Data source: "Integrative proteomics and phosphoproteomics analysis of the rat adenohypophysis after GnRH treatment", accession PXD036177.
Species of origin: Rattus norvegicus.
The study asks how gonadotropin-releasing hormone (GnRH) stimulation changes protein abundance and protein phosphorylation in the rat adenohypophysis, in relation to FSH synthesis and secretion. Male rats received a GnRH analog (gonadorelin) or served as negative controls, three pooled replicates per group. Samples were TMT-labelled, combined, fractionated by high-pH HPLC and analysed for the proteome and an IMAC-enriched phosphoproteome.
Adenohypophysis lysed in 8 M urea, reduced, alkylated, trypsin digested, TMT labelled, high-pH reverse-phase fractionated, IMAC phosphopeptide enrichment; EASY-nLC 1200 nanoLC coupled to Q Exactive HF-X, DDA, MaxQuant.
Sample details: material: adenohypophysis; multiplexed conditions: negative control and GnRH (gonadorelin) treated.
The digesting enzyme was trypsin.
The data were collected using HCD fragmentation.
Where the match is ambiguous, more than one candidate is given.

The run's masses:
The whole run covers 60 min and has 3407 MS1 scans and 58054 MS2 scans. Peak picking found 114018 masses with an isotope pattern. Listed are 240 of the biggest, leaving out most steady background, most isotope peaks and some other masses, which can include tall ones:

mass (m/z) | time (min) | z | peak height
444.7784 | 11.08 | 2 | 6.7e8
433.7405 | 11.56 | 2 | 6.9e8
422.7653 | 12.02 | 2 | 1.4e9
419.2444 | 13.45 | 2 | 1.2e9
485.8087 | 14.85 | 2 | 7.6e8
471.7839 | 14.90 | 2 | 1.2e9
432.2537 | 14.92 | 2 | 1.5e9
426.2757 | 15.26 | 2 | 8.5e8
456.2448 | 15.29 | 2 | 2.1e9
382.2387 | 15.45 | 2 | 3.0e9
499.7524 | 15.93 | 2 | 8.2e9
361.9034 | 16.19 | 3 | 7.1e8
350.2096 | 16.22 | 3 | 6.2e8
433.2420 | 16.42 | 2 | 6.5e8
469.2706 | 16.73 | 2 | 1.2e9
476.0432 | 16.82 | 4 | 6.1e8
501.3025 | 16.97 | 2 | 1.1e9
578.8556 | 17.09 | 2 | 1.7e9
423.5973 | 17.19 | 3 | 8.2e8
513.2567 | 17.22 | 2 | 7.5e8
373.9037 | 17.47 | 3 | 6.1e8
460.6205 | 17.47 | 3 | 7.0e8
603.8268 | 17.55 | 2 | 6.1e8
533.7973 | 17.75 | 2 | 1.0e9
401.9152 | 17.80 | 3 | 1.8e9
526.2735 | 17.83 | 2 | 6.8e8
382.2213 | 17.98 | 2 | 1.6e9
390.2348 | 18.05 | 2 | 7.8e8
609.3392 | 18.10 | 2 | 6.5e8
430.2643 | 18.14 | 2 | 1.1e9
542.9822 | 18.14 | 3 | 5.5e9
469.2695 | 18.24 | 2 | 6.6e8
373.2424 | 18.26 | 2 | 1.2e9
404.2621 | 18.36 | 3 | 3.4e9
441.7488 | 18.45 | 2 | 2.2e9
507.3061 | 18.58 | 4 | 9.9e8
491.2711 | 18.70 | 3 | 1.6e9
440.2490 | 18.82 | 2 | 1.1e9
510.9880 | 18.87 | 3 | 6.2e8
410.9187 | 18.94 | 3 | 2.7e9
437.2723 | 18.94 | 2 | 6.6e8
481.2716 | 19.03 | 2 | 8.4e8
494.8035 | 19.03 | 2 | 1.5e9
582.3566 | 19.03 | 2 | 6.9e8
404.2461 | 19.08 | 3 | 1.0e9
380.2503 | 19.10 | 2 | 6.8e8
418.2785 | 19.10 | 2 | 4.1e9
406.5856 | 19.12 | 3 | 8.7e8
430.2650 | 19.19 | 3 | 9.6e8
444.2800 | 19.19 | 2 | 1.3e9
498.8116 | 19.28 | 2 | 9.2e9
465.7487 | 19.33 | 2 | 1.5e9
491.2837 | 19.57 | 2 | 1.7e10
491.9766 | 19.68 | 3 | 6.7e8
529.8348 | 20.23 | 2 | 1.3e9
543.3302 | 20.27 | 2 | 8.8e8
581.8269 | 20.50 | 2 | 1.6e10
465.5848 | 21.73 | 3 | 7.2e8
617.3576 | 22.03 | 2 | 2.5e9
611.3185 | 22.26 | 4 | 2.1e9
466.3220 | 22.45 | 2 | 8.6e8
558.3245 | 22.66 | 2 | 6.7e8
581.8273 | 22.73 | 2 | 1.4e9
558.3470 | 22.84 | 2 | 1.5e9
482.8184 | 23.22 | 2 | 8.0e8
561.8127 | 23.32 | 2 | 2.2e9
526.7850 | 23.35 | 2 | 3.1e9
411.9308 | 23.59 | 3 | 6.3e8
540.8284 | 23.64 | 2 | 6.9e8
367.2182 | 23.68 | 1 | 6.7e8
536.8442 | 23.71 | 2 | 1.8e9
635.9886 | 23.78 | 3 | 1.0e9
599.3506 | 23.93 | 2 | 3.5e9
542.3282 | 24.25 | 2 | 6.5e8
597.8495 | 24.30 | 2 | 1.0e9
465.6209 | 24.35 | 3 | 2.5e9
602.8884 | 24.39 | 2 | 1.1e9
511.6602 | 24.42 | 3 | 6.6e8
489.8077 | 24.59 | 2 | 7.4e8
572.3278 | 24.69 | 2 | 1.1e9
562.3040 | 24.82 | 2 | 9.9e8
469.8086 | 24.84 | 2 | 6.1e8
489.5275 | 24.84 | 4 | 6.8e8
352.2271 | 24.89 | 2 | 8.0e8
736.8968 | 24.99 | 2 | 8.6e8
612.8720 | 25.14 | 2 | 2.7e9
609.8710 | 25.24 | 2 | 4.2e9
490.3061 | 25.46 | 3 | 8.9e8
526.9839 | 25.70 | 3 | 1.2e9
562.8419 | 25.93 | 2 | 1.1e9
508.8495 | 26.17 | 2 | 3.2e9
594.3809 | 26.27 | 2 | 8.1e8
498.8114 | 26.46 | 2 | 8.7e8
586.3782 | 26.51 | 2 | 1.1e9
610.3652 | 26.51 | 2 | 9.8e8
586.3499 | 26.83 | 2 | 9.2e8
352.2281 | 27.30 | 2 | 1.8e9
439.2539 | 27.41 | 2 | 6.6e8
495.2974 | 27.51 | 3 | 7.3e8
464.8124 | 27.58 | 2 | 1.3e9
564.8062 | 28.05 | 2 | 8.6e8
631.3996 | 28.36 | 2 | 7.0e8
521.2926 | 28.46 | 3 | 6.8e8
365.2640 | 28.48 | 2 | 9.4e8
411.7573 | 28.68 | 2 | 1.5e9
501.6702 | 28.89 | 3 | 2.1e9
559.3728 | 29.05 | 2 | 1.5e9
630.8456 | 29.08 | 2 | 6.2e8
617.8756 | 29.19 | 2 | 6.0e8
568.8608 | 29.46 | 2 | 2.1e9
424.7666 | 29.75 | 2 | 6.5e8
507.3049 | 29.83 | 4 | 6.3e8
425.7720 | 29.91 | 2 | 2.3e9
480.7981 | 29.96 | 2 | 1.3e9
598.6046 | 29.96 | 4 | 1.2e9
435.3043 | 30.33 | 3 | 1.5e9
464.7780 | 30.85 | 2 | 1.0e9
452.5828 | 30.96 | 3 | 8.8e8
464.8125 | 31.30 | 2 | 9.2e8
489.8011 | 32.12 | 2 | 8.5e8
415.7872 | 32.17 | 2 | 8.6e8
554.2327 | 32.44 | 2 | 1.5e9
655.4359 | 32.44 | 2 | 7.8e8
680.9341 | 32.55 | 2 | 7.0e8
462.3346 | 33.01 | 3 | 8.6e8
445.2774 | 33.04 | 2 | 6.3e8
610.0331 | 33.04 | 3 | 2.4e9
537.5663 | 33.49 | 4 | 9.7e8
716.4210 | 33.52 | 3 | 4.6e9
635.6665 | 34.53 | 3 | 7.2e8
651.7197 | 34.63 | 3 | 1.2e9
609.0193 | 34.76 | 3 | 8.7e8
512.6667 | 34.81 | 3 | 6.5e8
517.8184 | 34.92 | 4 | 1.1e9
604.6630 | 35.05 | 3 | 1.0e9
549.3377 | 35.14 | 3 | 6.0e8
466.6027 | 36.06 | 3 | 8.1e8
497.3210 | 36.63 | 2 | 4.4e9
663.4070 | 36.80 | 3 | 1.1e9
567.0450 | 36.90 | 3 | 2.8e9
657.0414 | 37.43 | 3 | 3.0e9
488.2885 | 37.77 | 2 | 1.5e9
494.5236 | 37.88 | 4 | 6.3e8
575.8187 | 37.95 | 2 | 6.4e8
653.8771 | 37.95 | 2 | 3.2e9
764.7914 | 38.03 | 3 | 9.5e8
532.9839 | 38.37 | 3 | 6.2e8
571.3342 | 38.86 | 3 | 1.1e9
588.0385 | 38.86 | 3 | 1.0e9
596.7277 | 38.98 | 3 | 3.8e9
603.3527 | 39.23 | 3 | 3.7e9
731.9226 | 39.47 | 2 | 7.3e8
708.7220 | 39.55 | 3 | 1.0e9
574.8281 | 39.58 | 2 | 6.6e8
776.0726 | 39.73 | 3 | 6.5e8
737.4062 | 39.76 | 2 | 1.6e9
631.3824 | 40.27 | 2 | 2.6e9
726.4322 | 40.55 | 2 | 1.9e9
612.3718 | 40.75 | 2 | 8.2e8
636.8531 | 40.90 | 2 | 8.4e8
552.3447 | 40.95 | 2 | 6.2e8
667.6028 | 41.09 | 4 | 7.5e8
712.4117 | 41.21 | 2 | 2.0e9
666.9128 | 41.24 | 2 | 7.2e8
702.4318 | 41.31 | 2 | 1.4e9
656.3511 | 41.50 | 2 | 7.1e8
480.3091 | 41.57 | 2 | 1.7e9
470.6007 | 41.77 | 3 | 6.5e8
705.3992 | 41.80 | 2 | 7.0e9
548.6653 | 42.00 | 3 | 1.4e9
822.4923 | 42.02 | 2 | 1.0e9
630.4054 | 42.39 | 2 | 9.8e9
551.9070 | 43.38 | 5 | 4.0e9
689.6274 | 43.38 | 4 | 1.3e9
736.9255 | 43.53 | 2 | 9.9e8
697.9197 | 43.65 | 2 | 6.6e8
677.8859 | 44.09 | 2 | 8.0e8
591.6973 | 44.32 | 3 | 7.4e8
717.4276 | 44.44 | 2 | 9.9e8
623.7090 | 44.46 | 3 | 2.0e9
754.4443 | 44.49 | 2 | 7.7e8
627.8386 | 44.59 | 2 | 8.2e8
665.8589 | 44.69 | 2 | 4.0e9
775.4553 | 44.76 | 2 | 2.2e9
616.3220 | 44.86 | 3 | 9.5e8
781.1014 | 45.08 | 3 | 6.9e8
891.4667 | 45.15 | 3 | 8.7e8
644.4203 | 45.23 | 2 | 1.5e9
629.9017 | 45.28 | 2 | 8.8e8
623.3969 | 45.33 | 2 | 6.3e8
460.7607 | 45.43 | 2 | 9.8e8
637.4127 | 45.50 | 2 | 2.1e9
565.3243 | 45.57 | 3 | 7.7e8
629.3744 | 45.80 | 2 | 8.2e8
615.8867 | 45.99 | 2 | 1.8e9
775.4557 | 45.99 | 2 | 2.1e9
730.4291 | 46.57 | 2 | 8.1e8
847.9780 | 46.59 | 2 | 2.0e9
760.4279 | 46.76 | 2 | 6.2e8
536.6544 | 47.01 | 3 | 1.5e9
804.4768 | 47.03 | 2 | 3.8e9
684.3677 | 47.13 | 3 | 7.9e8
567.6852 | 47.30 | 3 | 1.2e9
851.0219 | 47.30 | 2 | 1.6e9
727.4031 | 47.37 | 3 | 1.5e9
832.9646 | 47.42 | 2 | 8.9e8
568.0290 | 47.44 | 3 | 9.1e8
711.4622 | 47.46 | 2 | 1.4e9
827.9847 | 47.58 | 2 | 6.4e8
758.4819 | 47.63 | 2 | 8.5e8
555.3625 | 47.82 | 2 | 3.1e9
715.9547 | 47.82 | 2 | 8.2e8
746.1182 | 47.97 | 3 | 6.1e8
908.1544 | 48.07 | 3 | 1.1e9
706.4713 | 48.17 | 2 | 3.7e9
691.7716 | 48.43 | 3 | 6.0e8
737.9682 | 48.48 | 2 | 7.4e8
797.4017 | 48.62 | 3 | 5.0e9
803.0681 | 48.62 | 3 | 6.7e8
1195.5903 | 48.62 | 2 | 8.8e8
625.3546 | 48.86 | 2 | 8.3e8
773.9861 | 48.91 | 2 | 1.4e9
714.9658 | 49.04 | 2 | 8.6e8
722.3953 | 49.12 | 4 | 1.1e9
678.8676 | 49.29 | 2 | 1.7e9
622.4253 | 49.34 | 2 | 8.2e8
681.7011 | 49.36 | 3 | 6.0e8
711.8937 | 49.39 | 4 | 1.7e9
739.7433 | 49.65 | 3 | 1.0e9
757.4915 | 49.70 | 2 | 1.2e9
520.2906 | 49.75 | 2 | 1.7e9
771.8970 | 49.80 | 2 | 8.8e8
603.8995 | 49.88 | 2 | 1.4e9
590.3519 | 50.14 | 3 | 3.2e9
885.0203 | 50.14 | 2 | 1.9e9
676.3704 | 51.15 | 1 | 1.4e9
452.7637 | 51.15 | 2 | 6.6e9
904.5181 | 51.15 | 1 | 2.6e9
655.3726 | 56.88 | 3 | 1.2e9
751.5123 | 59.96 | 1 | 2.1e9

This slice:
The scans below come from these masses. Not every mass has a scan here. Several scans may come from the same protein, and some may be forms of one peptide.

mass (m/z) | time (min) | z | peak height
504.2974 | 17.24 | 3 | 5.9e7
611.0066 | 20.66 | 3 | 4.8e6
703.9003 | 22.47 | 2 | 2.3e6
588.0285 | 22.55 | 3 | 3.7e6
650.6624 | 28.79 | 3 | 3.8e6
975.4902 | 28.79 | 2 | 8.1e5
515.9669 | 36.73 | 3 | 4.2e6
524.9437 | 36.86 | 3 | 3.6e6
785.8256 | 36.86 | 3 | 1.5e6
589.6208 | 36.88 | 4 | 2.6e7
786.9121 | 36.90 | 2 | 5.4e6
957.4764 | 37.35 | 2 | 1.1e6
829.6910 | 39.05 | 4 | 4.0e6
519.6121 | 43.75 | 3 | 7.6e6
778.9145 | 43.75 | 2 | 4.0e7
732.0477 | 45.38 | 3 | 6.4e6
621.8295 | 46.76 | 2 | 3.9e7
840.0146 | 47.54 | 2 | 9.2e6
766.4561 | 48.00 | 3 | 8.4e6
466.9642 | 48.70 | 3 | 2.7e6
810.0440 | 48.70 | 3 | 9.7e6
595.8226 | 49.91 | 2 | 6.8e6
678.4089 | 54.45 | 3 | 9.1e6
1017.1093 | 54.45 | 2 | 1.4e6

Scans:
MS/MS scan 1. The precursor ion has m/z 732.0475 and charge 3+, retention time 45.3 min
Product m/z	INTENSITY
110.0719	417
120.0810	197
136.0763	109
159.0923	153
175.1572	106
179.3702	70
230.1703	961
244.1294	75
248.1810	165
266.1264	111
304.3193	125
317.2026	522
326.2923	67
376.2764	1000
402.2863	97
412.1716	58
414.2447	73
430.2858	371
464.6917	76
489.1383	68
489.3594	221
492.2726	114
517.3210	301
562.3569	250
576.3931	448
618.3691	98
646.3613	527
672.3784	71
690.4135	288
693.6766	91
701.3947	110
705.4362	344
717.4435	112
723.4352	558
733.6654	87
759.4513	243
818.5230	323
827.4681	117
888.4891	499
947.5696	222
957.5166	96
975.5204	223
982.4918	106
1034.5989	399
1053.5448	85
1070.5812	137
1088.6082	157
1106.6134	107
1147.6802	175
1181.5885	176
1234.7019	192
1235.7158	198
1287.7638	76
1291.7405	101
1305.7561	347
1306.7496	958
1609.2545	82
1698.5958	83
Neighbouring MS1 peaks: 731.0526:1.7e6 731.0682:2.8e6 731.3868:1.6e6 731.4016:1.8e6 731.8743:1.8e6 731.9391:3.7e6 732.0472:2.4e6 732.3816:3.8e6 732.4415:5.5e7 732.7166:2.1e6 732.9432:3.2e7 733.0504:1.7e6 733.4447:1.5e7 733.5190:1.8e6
Top hit: (tmt)-FDQTFNAQWHQWK(tmt)
Probability: 99%
Not ruled out: nothing close
Source protein: Procathepsin L (Ctsl, P07154)
What each peak is:
376.2764  y1
230.1703  tag ion
110.0719  imm H
690.4135  y3
562.3569  y2
120.0810  imm F
1181.5885  b8
159.0923  imm W
827.4681  y4
492.2726  b2
982.4918  b6
1053.5448  b7
414.2447  y4 2+
Probable second peptide in the scan: (tmt)-SLSELESLK(tmt), 2+, precursor 732.44. Ions: b2 430.2858, y2 489.3594, b3 517.3210, y3 576.3931, b4 646.3613, y4 705.4362, b5 759.4513, y5 818.5230, b6 888.4891, y6 947.5696, b7 975.5204, y7 1034.5989, b8 1088.6082, y8 1147.6802

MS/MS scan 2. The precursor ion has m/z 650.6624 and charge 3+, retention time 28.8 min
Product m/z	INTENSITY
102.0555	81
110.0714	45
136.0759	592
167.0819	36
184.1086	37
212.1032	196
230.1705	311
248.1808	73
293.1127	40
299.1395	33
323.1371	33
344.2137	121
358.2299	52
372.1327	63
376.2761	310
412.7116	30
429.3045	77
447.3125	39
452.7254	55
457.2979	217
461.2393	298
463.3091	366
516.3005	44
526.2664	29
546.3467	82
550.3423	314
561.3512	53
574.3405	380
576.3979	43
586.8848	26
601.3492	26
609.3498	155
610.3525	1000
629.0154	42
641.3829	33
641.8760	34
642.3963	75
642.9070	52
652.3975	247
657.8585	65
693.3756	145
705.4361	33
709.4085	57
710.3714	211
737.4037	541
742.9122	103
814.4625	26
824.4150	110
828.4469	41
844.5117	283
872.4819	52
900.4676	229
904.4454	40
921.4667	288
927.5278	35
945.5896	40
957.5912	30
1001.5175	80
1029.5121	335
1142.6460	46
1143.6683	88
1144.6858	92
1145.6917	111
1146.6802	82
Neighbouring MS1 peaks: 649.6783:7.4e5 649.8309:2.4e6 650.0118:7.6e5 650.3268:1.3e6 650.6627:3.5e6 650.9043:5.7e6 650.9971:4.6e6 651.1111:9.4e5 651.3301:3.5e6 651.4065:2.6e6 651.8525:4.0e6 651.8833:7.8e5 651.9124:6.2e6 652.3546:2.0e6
Top hit: (tmt)-SSGIYYEPNC(cam)SSK(tmt)
Probability: 99%
Not ruled out: nothing close
Source protein: Procathepsin L (Ctsl, P07154)
What each peak is:
136.0759  imm Y
737.4037  b5
574.3405  b4
463.3091  y2
1029.5121  b7
550.3423  y3
230.1705  tag ion
376.2761  y1
461.2393  y6 2+
921.4667  y6
900.4676  b6
710.3714  y4
212.1032  internal PN
824.4150  y5
546.3467  a4
102.0555  imm E
1001.5175  a7
372.1327  internal PNC(cam)
709.4085  a5
452.7254  y6-NH3 2+
293.1127  internal YE
904.4454  y6-NH3
184.1086  internal PN-CO
412.7116  y5 2+

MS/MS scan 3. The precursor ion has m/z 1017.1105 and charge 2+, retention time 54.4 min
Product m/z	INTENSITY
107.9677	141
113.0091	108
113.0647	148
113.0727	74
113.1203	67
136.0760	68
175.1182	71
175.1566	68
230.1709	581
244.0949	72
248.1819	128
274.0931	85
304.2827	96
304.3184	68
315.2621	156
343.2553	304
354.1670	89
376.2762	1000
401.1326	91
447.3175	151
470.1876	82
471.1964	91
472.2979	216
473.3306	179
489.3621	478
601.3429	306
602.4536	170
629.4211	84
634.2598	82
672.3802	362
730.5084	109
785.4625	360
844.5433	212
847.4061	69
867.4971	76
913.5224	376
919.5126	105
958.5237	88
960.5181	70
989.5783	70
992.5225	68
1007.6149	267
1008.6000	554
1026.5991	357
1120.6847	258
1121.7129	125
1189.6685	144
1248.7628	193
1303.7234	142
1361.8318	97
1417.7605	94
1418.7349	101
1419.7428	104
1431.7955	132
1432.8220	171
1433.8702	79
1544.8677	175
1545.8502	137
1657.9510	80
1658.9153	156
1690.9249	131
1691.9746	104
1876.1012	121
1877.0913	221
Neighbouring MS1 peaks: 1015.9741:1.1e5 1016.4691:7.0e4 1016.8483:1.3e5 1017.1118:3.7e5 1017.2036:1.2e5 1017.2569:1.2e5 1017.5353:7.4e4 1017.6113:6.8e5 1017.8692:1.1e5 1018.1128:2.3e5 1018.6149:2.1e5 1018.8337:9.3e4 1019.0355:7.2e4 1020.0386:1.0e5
Top hit: (tmt)-IEEALQLYNQIIK(tmt)
Probability: 99%
Not ruled out: nothing close
Source protein: Signal recognition particle subunit SRP72 (Srp72, A0A8I5ZUX3)
What each peak is:
376.2762  y1
230.1709  tag ion
1008.6000  parent-NH3 2+
489.3621  y2
913.5224  b6
672.3802  b4
785.4625  b5
1026.5991  b7
601.3429  b3
343.2553  b1
1007.6149  y6
1120.6847  y7
472.2979  b2
844.5433  y5
1248.7628  y8
1544.8677  b11
602.4536  y3
315.2621  a1
1189.6685  b8
1303.7234  b9
1431.7955  b10
1690.9249  y12
730.5084  y4
1361.8318  y9
1657.9510  b12
136.0760  imm Y

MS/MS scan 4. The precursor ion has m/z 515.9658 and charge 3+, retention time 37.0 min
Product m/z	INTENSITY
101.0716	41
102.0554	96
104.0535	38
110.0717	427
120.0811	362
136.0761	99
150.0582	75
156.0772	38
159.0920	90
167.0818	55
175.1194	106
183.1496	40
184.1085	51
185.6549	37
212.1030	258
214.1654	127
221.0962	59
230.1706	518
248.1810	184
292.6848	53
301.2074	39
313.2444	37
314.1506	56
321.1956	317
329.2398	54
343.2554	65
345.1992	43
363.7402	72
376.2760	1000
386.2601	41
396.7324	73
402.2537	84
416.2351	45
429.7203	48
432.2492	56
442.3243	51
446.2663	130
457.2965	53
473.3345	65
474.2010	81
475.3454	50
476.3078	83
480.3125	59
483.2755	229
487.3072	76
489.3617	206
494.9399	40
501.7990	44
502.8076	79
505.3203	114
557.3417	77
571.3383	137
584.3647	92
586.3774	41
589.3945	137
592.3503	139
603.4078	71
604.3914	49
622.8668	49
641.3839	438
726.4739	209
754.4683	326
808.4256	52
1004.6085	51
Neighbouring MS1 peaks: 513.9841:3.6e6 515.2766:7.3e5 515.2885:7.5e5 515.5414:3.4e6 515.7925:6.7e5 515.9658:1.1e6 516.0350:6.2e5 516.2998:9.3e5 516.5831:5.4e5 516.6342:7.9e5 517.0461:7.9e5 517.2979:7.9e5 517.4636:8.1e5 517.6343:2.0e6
Top hit: (tmt)-VQPTHVIHLAAM
Probability: 75%
Not ruled out: nothing close
Source protein: GDP-L-fucose synthase (Gfus, G3V762), if the peptide is right
What each peak is:
230.1706  tag ion
110.0717  imm H
571.3383  b8 2+
446.2663  b6 2+
502.8076  b7 2+
150.0582  y1
396.7324  b5 2+
221.0962  y2
329.2398  b1
457.2965  b2
1004.6085  b7
101.0716  imm Q
104.0535  imm M

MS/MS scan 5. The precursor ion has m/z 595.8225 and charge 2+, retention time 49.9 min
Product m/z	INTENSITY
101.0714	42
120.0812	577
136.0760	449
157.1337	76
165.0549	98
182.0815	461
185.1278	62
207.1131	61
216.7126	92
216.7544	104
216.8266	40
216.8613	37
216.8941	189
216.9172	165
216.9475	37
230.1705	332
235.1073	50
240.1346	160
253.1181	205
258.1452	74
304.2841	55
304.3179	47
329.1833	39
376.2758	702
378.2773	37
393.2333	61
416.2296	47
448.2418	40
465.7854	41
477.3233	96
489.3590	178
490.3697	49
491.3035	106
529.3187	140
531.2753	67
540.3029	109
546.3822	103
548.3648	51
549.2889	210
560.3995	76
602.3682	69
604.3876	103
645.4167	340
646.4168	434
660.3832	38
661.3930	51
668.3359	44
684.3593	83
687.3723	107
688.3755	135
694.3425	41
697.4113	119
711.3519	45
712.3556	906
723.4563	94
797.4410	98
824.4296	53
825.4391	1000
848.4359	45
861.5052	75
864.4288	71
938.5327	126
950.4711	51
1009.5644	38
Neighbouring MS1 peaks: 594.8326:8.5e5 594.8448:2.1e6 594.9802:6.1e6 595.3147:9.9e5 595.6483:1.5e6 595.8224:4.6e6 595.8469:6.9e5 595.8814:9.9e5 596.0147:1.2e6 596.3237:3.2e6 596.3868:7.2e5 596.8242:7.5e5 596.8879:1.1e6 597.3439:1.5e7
Top hit: (tmt)-MSTYLLAY
Probability: 99%
Not ruled out: nothing close
Source protein: Aminopeptidase N (Anpep, P15684)
What each peak is:
825.4391  b5
712.3556  b4
182.0815  y1
136.0760  imm Y
230.1705  tag ion
549.2889  b3
253.1181  y2
938.5327  b6
797.4410  a5
684.3593  a4
531.2753  b3-H2O
235.1073  y2-H2O
694.3425  b4-H2O
448.2418  b2
1009.5644  b7

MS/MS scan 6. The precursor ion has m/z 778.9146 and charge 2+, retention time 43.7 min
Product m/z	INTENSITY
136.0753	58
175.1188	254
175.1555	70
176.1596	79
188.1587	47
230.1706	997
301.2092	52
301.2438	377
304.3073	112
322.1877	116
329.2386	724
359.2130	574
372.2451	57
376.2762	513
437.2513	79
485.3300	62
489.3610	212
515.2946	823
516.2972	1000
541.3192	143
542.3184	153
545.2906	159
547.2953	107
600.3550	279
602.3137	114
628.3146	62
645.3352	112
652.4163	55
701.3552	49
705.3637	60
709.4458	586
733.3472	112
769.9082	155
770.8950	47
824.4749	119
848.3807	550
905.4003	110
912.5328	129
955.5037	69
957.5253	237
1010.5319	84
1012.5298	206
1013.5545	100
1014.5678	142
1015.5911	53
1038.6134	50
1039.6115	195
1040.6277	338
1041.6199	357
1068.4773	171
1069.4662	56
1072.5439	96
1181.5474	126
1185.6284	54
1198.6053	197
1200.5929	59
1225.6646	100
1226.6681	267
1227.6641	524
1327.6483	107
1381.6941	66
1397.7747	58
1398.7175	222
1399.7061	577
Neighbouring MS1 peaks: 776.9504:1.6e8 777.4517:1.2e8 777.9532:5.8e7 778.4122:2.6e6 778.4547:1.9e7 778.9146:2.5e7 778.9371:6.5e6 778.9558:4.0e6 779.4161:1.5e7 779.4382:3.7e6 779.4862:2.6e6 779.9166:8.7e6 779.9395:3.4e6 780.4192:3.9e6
Top hit: (tmt)-EWGMDGYIK(tmt)
Probability: 99%
Not ruled out: nothing close
Source protein: Procathepsin L (Ctsl, P07154)
What each peak is:
230.1706  tag ion
709.4458  y4
359.2130  b1
848.3807  b5
376.2762  y1
489.3610  y2
1012.5298  y7
1198.6053  y8
1068.4773  b7
545.2906  b2
769.9082  parent-H2O 2+
1181.5474  b8
824.4749  y5
602.3137  b3
733.3472  b4
905.4003  b6
955.5037  y6
136.0753  imm Y
652.4163  y3

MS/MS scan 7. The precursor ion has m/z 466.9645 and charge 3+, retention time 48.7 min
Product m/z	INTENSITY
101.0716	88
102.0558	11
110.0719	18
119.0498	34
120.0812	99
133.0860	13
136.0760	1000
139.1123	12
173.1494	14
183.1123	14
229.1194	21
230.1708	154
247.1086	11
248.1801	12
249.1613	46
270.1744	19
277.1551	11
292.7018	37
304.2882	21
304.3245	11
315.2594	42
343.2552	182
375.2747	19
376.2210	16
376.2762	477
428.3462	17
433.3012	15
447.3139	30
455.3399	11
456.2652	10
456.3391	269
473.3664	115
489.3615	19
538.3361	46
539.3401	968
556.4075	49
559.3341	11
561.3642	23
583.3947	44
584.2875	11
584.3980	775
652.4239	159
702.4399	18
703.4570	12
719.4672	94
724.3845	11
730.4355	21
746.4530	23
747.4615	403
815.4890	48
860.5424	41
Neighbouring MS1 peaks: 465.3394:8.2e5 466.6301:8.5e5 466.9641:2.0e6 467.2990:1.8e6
Top hit: (tmt)-LLQYLYK(tmt)
Probability: 99%
Not ruled out: nothing close
Source protein: Heat shock 70 kDa protein 13 (Hspa13, O35162)
What each peak is:
136.0760  imm Y
539.3401  y2
584.3980  b3
376.2762  y1
747.4615  b4
456.3391  b2
343.2552  b1
652.4239  y3
230.1708  tag ion
719.4672  a4
101.0716  imm Q
556.4075  a3
815.4890  y4
249.1613  internal YL-CO
315.2594  a1
860.5424  b5
730.4355  b4-NH3
270.1744  y2 2+
428.3462  a2
277.1551  internal YL

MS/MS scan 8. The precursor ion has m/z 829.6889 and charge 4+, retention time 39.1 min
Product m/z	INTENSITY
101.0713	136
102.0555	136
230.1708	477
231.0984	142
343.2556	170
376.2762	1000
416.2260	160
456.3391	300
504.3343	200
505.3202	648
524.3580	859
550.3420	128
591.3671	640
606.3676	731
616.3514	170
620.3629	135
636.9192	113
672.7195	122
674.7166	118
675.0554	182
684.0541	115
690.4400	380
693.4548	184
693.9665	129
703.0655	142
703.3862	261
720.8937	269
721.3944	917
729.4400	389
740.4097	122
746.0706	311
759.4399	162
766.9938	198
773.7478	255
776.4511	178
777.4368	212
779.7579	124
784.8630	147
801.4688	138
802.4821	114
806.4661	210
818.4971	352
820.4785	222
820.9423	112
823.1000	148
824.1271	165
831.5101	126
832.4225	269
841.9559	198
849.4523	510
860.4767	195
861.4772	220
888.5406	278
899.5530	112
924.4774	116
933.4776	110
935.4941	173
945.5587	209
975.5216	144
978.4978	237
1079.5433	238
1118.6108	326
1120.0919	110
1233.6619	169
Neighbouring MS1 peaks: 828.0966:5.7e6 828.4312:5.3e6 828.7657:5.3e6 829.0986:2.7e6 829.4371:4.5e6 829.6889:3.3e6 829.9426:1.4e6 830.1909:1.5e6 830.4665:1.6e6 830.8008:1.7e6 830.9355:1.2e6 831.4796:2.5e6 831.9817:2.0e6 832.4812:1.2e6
Top hit: unassigned

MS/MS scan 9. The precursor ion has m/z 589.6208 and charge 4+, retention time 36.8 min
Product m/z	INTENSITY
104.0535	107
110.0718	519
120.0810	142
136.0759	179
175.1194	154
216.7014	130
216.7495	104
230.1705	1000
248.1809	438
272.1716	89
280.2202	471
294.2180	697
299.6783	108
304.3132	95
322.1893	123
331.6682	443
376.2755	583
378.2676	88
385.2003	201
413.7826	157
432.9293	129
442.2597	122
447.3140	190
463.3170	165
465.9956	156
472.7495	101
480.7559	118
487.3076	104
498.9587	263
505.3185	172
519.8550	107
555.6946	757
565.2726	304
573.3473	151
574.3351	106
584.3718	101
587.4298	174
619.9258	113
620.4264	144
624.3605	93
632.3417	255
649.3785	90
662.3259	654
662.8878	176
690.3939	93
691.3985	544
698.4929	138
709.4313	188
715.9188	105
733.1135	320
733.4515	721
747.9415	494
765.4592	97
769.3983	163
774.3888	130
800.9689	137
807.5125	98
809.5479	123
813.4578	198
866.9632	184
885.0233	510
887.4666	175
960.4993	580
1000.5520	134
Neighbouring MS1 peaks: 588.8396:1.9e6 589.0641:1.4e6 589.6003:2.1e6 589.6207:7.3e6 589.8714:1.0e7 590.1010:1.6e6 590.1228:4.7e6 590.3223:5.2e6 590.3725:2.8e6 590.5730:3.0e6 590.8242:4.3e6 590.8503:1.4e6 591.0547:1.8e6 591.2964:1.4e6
Top hit: (tmt)-K(tmt)PAAVLK(tmt)PGDWEK(tmt)
Probability: 99%
Not ruled out: nothing close
Source protein: 5'-3' exoribonuclease (Xrn2, A6K799)
What each peak is:
230.1705  tag ion
555.6946  b10 3+
294.2180  b1 2+
376.2755  y1
960.4993  y6
691.3985  y3
885.0233  y12 2+
587.4298  b1
505.3185  y2
463.3170  b5 2+
413.7826  b4 2+
465.9956  b7 3+
698.4929  b7 2+
800.9689  y10 2+
809.5479  internal PAAVLK(tmt)
480.7559  y6 2+
519.8550  b6 2+
715.9188  y8 2+
487.3076  y2-H2O
765.4592  y9 2+
378.2676  b3 2+

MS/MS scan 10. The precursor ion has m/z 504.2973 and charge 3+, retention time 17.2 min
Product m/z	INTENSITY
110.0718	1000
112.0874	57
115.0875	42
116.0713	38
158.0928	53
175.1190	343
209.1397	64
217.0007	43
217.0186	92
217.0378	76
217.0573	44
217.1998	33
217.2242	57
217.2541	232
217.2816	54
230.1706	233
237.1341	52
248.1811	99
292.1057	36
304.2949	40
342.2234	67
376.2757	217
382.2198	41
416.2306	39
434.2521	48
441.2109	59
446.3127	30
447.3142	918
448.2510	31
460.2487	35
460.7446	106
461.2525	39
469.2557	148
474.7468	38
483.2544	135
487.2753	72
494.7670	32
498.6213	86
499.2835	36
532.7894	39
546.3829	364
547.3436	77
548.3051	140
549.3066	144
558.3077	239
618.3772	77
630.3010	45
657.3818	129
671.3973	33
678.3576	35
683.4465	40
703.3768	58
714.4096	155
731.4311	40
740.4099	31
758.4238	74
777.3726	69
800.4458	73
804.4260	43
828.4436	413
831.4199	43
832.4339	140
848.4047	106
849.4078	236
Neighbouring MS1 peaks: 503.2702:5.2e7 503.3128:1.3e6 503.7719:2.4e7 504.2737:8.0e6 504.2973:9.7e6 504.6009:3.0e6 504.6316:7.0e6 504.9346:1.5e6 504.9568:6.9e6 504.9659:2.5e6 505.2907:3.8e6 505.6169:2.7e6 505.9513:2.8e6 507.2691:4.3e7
Top hit: (tmt)-DAAAVGNHVAK(tmt)
Probability: 99%
Not ruled out: nothing close
Source protein: NEDD8-activating enzyme E1 regulatory subunit (Nae1, A1L122)
What each peak is:
110.0718  imm H
447.3142  y2
828.4436  b7
546.3829  y3
558.3077  b4
230.1706  tag ion
376.2757  y1
714.4096  b6
469.2557  b3-H2O
483.2544  b8 2+
657.3818  b5
498.6213  parent-NH3 3+
800.4458  a7
487.2753  b3
342.2234  y4 2+
209.1397  internal HV-CO
237.1341  internal HV
683.4465  y4
416.2306  b2
532.7894  b9 2+
474.7468  b8-NH3 2+

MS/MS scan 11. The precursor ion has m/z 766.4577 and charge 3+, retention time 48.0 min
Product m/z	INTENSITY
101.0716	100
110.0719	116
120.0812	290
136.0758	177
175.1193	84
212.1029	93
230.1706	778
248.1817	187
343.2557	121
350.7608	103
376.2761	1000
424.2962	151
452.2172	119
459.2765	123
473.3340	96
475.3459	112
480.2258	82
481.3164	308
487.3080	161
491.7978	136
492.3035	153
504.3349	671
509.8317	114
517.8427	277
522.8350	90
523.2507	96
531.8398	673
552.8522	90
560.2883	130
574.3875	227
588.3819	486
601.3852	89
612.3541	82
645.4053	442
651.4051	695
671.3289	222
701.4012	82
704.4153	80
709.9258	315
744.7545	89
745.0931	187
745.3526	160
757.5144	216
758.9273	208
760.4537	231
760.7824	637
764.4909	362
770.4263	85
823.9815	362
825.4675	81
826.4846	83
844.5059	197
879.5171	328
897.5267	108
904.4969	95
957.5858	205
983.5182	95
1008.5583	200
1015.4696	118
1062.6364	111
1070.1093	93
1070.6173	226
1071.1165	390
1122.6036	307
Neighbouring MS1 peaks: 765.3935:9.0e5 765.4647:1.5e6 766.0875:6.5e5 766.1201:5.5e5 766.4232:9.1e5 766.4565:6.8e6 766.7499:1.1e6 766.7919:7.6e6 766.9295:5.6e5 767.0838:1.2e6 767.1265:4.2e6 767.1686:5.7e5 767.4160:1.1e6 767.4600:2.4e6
Top hit: (tmt)-K(tmt)LFNTLNEDLFQK(tmt)
Probability: 99%
Not ruled out: nothing close
Source protein: Heat shock 70 kDa protein 13 (Hspa13, O35162)
What each peak is:
376.2761  y1
230.1706  tag ion
651.4051  y3
531.8398  b5 2+
504.3349  y2
760.7824  parent-NH3 3+
588.3819  b6 2+
645.4053  b7 2+
764.4909  y4
823.9815  b10 2+
879.5171  y5
709.9258  b8 2+
481.3164  b4 2+
1122.6036  y7
120.0812  imm F
760.4537  parent-H2O 3+
758.9273  b9-NH3 2+
1008.5583  y6
487.3080  y2-NH3
424.2962  b3 2+
350.7608  b2 2+
101.0716  imm Q
522.8350  b5-H2O 2+

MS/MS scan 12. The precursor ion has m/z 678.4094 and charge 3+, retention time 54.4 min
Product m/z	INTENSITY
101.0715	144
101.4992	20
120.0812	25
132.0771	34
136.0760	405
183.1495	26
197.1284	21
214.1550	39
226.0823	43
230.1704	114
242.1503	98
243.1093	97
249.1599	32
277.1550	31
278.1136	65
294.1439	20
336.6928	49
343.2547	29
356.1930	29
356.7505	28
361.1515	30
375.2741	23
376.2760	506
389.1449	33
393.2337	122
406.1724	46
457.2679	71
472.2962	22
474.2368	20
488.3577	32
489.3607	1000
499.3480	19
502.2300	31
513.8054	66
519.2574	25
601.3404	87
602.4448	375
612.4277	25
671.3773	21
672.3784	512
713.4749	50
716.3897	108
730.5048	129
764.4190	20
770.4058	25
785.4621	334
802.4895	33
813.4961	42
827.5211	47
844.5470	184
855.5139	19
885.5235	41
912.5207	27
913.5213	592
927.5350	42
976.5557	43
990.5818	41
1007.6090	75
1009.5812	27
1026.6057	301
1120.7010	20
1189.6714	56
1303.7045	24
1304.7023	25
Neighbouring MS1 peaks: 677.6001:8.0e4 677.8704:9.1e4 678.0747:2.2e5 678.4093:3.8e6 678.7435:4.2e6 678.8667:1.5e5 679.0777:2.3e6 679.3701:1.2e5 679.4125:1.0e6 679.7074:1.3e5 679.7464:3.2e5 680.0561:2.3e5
Same neutral mass as scan 3, at another charge and at about the same time. Shared peaks include scan 3's b9, y1, y2, y3, y4, y5, y6 and y7.
Top hit: (tmt)-IEEALQLYNQIIK(tmt)
Probability: 99%
Not ruled out: nothing close
Source protein: Signal recognition particle subunit SRP72 (Srp72, A0A8I5ZUX3)
What each peak is:
489.3607  y2
913.5213  b6
672.3784  b4
376.2760  y1
136.0760  imm Y
602.4448  y3
785.4621  b5
1026.6057  b7
844.5470  y5
101.0715  imm Q
730.5048  y4
230.1704  tag ion
242.1503  internal LQ
243.1093  internal NQ
601.3404  b3
1007.6090  y6
278.1136  internal YN
1189.6714  b8
713.4749  y4-NH3
827.5211  y5-NH3
406.1724  internal YNQ
990.5818  y6-NH3
885.5235  a6
214.1550  internal LQ-CO
249.1599  internal LY-CO
277.1550  internal LY
356.1930  internal NQI
343.2547  b1
1009.5812  b7-NH3
1304.7023  b9 iso1
519.2574  internal QLYN
1303.7045  b9
472.2962  b2
1120.7010  y7

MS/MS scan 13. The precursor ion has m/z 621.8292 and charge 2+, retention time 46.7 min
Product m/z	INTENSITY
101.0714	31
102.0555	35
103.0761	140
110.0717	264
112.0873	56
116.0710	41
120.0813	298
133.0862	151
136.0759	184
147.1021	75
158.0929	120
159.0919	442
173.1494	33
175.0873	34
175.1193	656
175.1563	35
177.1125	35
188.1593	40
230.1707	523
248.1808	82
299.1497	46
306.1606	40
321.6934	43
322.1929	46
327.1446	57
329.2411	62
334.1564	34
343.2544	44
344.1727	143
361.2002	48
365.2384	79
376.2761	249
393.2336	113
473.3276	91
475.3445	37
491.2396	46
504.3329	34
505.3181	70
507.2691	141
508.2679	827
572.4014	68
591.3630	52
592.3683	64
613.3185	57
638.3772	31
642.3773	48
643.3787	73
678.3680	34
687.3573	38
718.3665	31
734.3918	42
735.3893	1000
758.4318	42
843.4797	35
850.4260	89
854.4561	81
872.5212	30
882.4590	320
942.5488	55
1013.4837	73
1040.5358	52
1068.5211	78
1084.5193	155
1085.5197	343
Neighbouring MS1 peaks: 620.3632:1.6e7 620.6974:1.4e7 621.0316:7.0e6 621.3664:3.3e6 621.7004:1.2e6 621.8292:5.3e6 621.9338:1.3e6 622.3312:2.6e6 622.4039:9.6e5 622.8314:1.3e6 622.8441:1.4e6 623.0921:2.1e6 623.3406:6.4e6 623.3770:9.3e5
Top hit: (tmt)-YNLDFWR
Probability: 99%
Not ruled out: nothing close
Source protein: GDP-L-fucose synthase (Gfus, G3V762)
What each peak is:
735.3893  b4
508.2679  y3
175.1193  y1
230.1707  tag ion
159.0919  imm W
882.4590  b5
120.0813  imm F
136.0759  imm Y
344.1727  y2-NH3
158.0929  y1-NH3
393.2336  b1
850.4260  y6
365.2384  a1
592.3683  a3
613.3185  parent-NH3 2+
112.0873  imm R-NH3
361.2002  y2
491.2396  y3-NH3
306.1606  internal FW-CO
334.1564  internal FW
718.3665  b4-NH3

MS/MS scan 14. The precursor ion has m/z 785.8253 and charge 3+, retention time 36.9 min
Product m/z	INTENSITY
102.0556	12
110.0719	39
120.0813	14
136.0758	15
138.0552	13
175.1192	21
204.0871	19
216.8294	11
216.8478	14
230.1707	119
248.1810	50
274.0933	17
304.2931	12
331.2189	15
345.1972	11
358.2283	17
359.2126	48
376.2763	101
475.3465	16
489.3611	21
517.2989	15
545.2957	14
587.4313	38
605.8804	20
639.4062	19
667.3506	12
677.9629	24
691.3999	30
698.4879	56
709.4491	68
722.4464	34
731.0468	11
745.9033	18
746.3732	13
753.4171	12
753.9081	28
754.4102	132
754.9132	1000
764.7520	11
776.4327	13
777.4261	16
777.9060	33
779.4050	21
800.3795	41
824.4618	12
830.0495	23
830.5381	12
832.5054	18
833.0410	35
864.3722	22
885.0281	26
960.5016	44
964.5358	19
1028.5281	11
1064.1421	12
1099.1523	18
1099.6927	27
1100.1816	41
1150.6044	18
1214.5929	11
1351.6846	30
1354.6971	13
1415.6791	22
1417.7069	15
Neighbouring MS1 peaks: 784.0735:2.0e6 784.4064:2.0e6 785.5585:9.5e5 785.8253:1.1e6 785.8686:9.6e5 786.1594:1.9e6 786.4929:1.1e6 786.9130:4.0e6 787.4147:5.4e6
Same neutral mass as scan 9, in a different charge state and at about the same time. Shared peaks include scan 9's b1, b7 2+, y1, y3, y6 and y12 2+.
Top hit: (tmt)-K(tmt)PAAVLK(tmt)PGDWEK(tmt)
Probability: 90%
Not ruled out: nothing close
Source protein: 5'-3' exoribonuclease (Xrn2, A6K799)
What each peak is:
230.1707  tag ion
376.2763  y1
698.4879  b7 2+
960.5016  y6
587.4313  b1
833.0410  b10 2+
691.3999  y3
885.0281  y12 2+
102.0556  imm E

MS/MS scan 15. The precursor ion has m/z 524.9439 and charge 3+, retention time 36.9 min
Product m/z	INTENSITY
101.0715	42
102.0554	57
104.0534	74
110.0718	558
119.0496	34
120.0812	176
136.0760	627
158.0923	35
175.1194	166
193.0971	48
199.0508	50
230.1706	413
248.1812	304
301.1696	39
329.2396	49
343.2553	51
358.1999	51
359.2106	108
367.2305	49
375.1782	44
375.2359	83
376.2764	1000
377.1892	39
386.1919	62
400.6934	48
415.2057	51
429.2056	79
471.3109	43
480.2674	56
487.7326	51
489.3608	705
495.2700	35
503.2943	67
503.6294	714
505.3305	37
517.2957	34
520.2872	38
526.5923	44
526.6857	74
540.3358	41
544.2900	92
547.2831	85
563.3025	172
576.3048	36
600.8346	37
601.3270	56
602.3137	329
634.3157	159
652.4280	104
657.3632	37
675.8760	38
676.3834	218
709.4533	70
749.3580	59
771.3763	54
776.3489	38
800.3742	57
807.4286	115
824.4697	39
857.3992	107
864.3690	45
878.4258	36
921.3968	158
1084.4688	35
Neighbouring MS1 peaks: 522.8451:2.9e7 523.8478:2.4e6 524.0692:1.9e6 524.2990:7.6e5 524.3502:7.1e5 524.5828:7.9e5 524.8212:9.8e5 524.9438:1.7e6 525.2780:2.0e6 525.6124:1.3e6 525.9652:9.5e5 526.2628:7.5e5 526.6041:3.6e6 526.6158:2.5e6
Relative to scan 6, this peptide measures about 16.00 Da heavier. The peaks in common include that scan's b1, b3, y1, y2, y3, y4 and y5. Shifted by that mass: that scan's b4 to 749.3580, b5 to 864.3690, b6 to 921.3968, b7 to 1084.4688.
Top hit: (tmt)-EWGM(ox)DGYIK(tmt)
Probability: 99%
Not ruled out: nothing close
Source protein: Procathepsin L (Ctsl, P07154)
What each peak is:
376.2764  y1
489.3608  y2
136.0760  imm Y
230.1706  tag ion
602.3137  b3
921.3968  b6
359.2106  b1
857.3992  b6-CH4SO
652.4280  y3
104.0534  imm M
709.4533  y4
749.3580  b4
800.3742  b5-CH4SO
102.0554  imm E
864.3690  b5
824.4697  y5
1084.4688  b7
517.2957  a2

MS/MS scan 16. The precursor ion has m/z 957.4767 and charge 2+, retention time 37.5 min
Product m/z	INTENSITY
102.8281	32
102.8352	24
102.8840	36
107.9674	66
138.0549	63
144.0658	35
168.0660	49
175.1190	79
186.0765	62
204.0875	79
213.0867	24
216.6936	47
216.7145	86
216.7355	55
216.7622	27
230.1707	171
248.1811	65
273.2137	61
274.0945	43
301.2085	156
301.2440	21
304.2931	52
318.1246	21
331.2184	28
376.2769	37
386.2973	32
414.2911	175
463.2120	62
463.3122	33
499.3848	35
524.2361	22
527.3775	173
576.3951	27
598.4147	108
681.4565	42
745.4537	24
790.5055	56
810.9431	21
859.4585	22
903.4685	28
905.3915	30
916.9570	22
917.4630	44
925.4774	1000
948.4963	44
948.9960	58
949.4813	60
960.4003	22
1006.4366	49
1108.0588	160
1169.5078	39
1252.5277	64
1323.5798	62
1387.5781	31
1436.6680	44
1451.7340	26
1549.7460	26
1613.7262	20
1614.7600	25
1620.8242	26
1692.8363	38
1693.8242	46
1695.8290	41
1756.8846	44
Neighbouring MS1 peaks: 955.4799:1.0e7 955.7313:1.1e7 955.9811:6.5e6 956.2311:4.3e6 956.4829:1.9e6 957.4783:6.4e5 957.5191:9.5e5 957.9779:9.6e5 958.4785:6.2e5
Top hit: (tmt)-ALLAM(ox)YTNQAEQC(cam)R
Probability: 99%
Not ruled out: nothing close
Source protein: Signal recognition particle subunit SRP72 (Srp72, A0A8I5ZUX3)
What each peak is:
925.4774  parent-CH4SO 2+
414.2911  b2
527.3775  b3
230.1707  tag ion
301.2085  b1
598.4147  b4
175.1190  y1
463.2120  y3
1323.5798  y11-CH4SO
273.2137  a1
1006.4366  y8
1436.6680  y12-CH4SO
681.4565  b5-CH4SO
1169.5078  y9
499.3848  a3
386.2973  a2
1387.5781  y11
905.3915  y7
1549.7460  y13-CH4SO
1451.7340  b11
745.4537  b5
318.1246  y2-NH3
1613.7262  y13

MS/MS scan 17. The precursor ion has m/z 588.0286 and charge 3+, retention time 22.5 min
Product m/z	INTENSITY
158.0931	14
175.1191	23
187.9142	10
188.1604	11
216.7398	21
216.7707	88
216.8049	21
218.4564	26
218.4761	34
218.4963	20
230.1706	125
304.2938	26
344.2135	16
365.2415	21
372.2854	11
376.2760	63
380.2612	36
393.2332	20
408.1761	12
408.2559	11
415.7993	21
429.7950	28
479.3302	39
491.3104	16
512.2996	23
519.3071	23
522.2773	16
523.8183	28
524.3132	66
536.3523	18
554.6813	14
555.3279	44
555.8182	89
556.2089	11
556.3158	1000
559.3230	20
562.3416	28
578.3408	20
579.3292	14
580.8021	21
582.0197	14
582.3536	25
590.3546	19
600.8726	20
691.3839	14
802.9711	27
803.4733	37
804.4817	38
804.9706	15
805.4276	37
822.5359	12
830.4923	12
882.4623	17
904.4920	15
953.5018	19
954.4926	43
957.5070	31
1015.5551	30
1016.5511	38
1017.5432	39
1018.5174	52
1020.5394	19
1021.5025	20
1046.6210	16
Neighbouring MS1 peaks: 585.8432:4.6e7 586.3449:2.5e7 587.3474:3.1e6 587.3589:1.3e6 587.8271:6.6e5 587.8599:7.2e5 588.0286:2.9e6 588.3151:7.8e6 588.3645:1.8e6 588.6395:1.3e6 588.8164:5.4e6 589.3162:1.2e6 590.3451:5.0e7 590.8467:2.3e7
Top hit: (tmt)-K(tmt)ATVVNEADK(tmt)
Probability: 90%
Not ruled out: nothing close
Source protein: a variant or close relative of Aminopeptidase N (Anpep, P15684)
What each peak is:
230.1706  tag ion
376.2760  y1
479.3302  b5 2+
805.4276  y5
380.2612  b3 2+
429.7950  b4 2+
562.3416  y3
582.3536  parent-NH3 3+
600.8726  b7 2+
536.3523  b6 2+
904.4920  y6
579.3292  y9-H2O 2+
582.0197  parent-H2O 3+
691.3839  y4

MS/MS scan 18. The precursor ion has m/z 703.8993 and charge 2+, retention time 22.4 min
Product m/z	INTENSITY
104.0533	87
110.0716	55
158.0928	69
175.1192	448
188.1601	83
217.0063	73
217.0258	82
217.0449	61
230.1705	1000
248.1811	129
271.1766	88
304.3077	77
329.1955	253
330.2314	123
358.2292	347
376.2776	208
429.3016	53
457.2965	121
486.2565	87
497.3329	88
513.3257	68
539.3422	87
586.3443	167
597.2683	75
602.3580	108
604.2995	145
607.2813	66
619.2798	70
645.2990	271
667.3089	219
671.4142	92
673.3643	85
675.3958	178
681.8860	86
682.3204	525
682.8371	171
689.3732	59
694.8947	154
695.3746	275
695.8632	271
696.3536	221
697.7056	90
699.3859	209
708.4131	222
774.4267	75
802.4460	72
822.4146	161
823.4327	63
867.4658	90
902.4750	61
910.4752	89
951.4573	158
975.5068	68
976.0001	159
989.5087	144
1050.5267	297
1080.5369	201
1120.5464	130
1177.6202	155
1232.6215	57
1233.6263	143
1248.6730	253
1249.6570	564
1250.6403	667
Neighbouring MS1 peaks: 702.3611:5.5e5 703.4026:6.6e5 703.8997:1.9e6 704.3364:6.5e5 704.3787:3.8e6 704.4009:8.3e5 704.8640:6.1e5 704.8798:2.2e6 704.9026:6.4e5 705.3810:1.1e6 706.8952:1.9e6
Top hit: (tmt)-PGLSDSTSGK(tmt)
Probability: 70%
Not ruled out: nothing close
Source protein: Heat shock 70 kDa protein 13 (Hspa13, O35162), if the peptide is right
What each peak is:
230.1705  tag ion
708.4131  y5
699.3859  b5
376.2776  y1
694.8947  parent-H2O 2+
910.4752  y7
497.3329  b3
823.4327  y6

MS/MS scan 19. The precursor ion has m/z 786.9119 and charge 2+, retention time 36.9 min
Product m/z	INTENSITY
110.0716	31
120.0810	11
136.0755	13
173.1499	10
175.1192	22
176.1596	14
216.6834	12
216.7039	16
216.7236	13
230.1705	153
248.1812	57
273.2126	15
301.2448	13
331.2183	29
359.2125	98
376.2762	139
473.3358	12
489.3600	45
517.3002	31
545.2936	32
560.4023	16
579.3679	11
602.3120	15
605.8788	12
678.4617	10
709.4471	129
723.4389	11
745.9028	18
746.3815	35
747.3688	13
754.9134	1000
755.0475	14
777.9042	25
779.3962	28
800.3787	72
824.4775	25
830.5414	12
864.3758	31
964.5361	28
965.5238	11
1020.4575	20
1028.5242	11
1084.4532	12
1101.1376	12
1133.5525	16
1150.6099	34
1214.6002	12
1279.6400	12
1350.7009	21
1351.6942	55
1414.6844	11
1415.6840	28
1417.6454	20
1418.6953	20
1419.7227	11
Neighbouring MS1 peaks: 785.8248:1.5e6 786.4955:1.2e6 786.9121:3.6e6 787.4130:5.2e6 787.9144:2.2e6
The same neutral mass as scan 15, at another charge and at about the same time. Shared peaks include that scan's b1, b3, b5, b7, y1, y2, y4 and y5.
Top hit: (tmt)-EWGM(ox)DGYIK(tmt)
Probability: 99%
Not ruled out: nothing close
Source protein: Procathepsin L (Ctsl, P07154)
What each peak is:
754.9134  parent-CH4SO 2+
230.1705  tag ion
376.2762  y1
709.4471  y4
359.2125  b1
800.3787  b5-CH4SO
489.3600  y2
1150.6099  y8-CH4SO
545.2936  b2
864.3758  b5
517.3002  a2
331.2183  a1
964.5361  y7-CH4SO
777.9042  parent-H2O 2+
824.4775  y5
1020.4575  b7-CH4SO
1133.5525  b8-CH4SO
602.3120  b3
136.0755  imm Y
1084.4532  b7
1214.6002  y8
1028.5242  y7

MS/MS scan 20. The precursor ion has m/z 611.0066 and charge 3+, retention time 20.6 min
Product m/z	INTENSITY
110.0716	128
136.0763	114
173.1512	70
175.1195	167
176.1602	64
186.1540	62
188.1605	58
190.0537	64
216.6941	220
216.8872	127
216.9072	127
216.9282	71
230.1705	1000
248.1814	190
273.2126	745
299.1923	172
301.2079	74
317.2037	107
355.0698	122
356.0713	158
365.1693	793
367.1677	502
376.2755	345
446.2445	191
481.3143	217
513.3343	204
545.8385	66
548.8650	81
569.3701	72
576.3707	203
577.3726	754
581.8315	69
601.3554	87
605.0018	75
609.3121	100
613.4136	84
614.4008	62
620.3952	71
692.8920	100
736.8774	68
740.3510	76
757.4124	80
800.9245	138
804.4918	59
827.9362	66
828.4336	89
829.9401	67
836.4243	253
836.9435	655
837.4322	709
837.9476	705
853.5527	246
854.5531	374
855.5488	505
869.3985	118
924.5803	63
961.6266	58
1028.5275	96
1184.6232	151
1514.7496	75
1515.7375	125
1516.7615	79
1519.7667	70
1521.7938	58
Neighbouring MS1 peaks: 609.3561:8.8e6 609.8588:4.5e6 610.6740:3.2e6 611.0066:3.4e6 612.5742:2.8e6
Top hit: (tmt)-SEYMEGGNK(tmt)K(tmt) with an M+1 precursor
Probability: 70%
Not ruled out: nothing close
Source protein: Aminopeptidase N (Anpep, P15684), if the peptide is right
What each peak is:
230.1705  tag ion
376.2755  y1
481.3143  y5 2+
446.2445  b2
869.3985  b5
136.0763  imm Y
317.2037  b1
609.3121  b3
692.8920  y8 2+
757.4124  y9 2+
740.3510  b4
605.0018  parent-NH3 3+
545.8385  y6 2+
961.6266  y5

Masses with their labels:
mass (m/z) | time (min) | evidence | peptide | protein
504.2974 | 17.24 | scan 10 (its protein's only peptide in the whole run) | (tmt)-DAAAVGNHVAK(tmt) | Nae1 (rests on one peptide)
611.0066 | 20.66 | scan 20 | (tmt)-SEYMEGGNK(tmt)K(tmt) with an M+1 precursor (uncertain) | Anpep, if the peptide is right
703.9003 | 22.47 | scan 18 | (tmt)-PGLSDSTSGK(tmt) (uncertain) | Hspa13, if the peptide is right
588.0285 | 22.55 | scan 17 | (tmt)-K(tmt)ATVVNEADK(tmt) | a variant or close relative of Anpep
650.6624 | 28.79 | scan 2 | (tmt)-SSGIYYEPNC(cam)SSK(tmt) | Ctsl
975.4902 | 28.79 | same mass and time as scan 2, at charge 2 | (tmt)-SSGIYYEPNC(cam)SSK(tmt) | Ctsl
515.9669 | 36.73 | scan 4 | (tmt)-VQPTHVIHLAAM (uncertain) | Gfus, if the peptide is right
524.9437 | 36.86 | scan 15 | (tmt)-EWGM(ox)DGYIK(tmt) | Ctsl
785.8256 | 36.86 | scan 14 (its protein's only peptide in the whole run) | (tmt)-K(tmt)PAAVLK(tmt)PGDWEK(tmt) | Xrn2 (rests on one peptide)
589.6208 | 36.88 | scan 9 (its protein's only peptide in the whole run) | (tmt)-K(tmt)PAAVLK(tmt)PGDWEK(tmt) | Xrn2 (rests on one peptide)
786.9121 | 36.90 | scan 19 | (tmt)-EWGM(ox)DGYIK(tmt) | Ctsl
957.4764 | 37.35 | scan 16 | (tmt)-ALLAM(ox)YTNQAEQC(cam)R | Srp72
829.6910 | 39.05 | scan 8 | not assigned | -
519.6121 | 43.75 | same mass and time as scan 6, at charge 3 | (tmt)-EWGMDGYIK(tmt) | Ctsl
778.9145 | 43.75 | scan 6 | (tmt)-EWGMDGYIK(tmt) | Ctsl
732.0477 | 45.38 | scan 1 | (tmt)-FDQTFNAQWHQWK(tmt) | Ctsl
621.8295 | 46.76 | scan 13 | (tmt)-YNLDFWR | Gfus
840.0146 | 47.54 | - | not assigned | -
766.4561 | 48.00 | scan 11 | (tmt)-K(tmt)LFNTLNEDLFQK(tmt) | Hspa13
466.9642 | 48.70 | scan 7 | (tmt)-LLQYLYK(tmt) | Hspa13
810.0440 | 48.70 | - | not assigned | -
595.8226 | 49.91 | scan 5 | (tmt)-MSTYLLAY | Anpep
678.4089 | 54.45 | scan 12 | (tmt)-IEEALQLYNQIIK(tmt) | Srp72
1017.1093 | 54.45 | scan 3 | (tmt)-IEEALQLYNQIIK(tmt) | Srp72

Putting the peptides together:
- Scans 1, 2, 6, 15 and 19: 3 peptides of Procathepsin L (Ctsl, P07154). These scans cover residues 21-33, 260-272 and 305-313 of its 334 residues.
- Scans 3, 12 and 16: 2 peptides of Signal recognition particle subunit SRP72 (Srp72, A0A8I5ZUX3). These scans cover residues 273-285 and 342-355 of its 702 residues.
- Scans 5 and 17: 2 peptides of Aminopeptidase N (Anpep, P15684) or of its close relatives. Scan 20 may belong here too.
- Scans 7 and 11: 2 peptides of Heat shock 70 kDa protein 13 (Hspa13, O35162). These scans cover residues 263-269 and 368-380 of its 471 residues. Scan 18 may belong here too.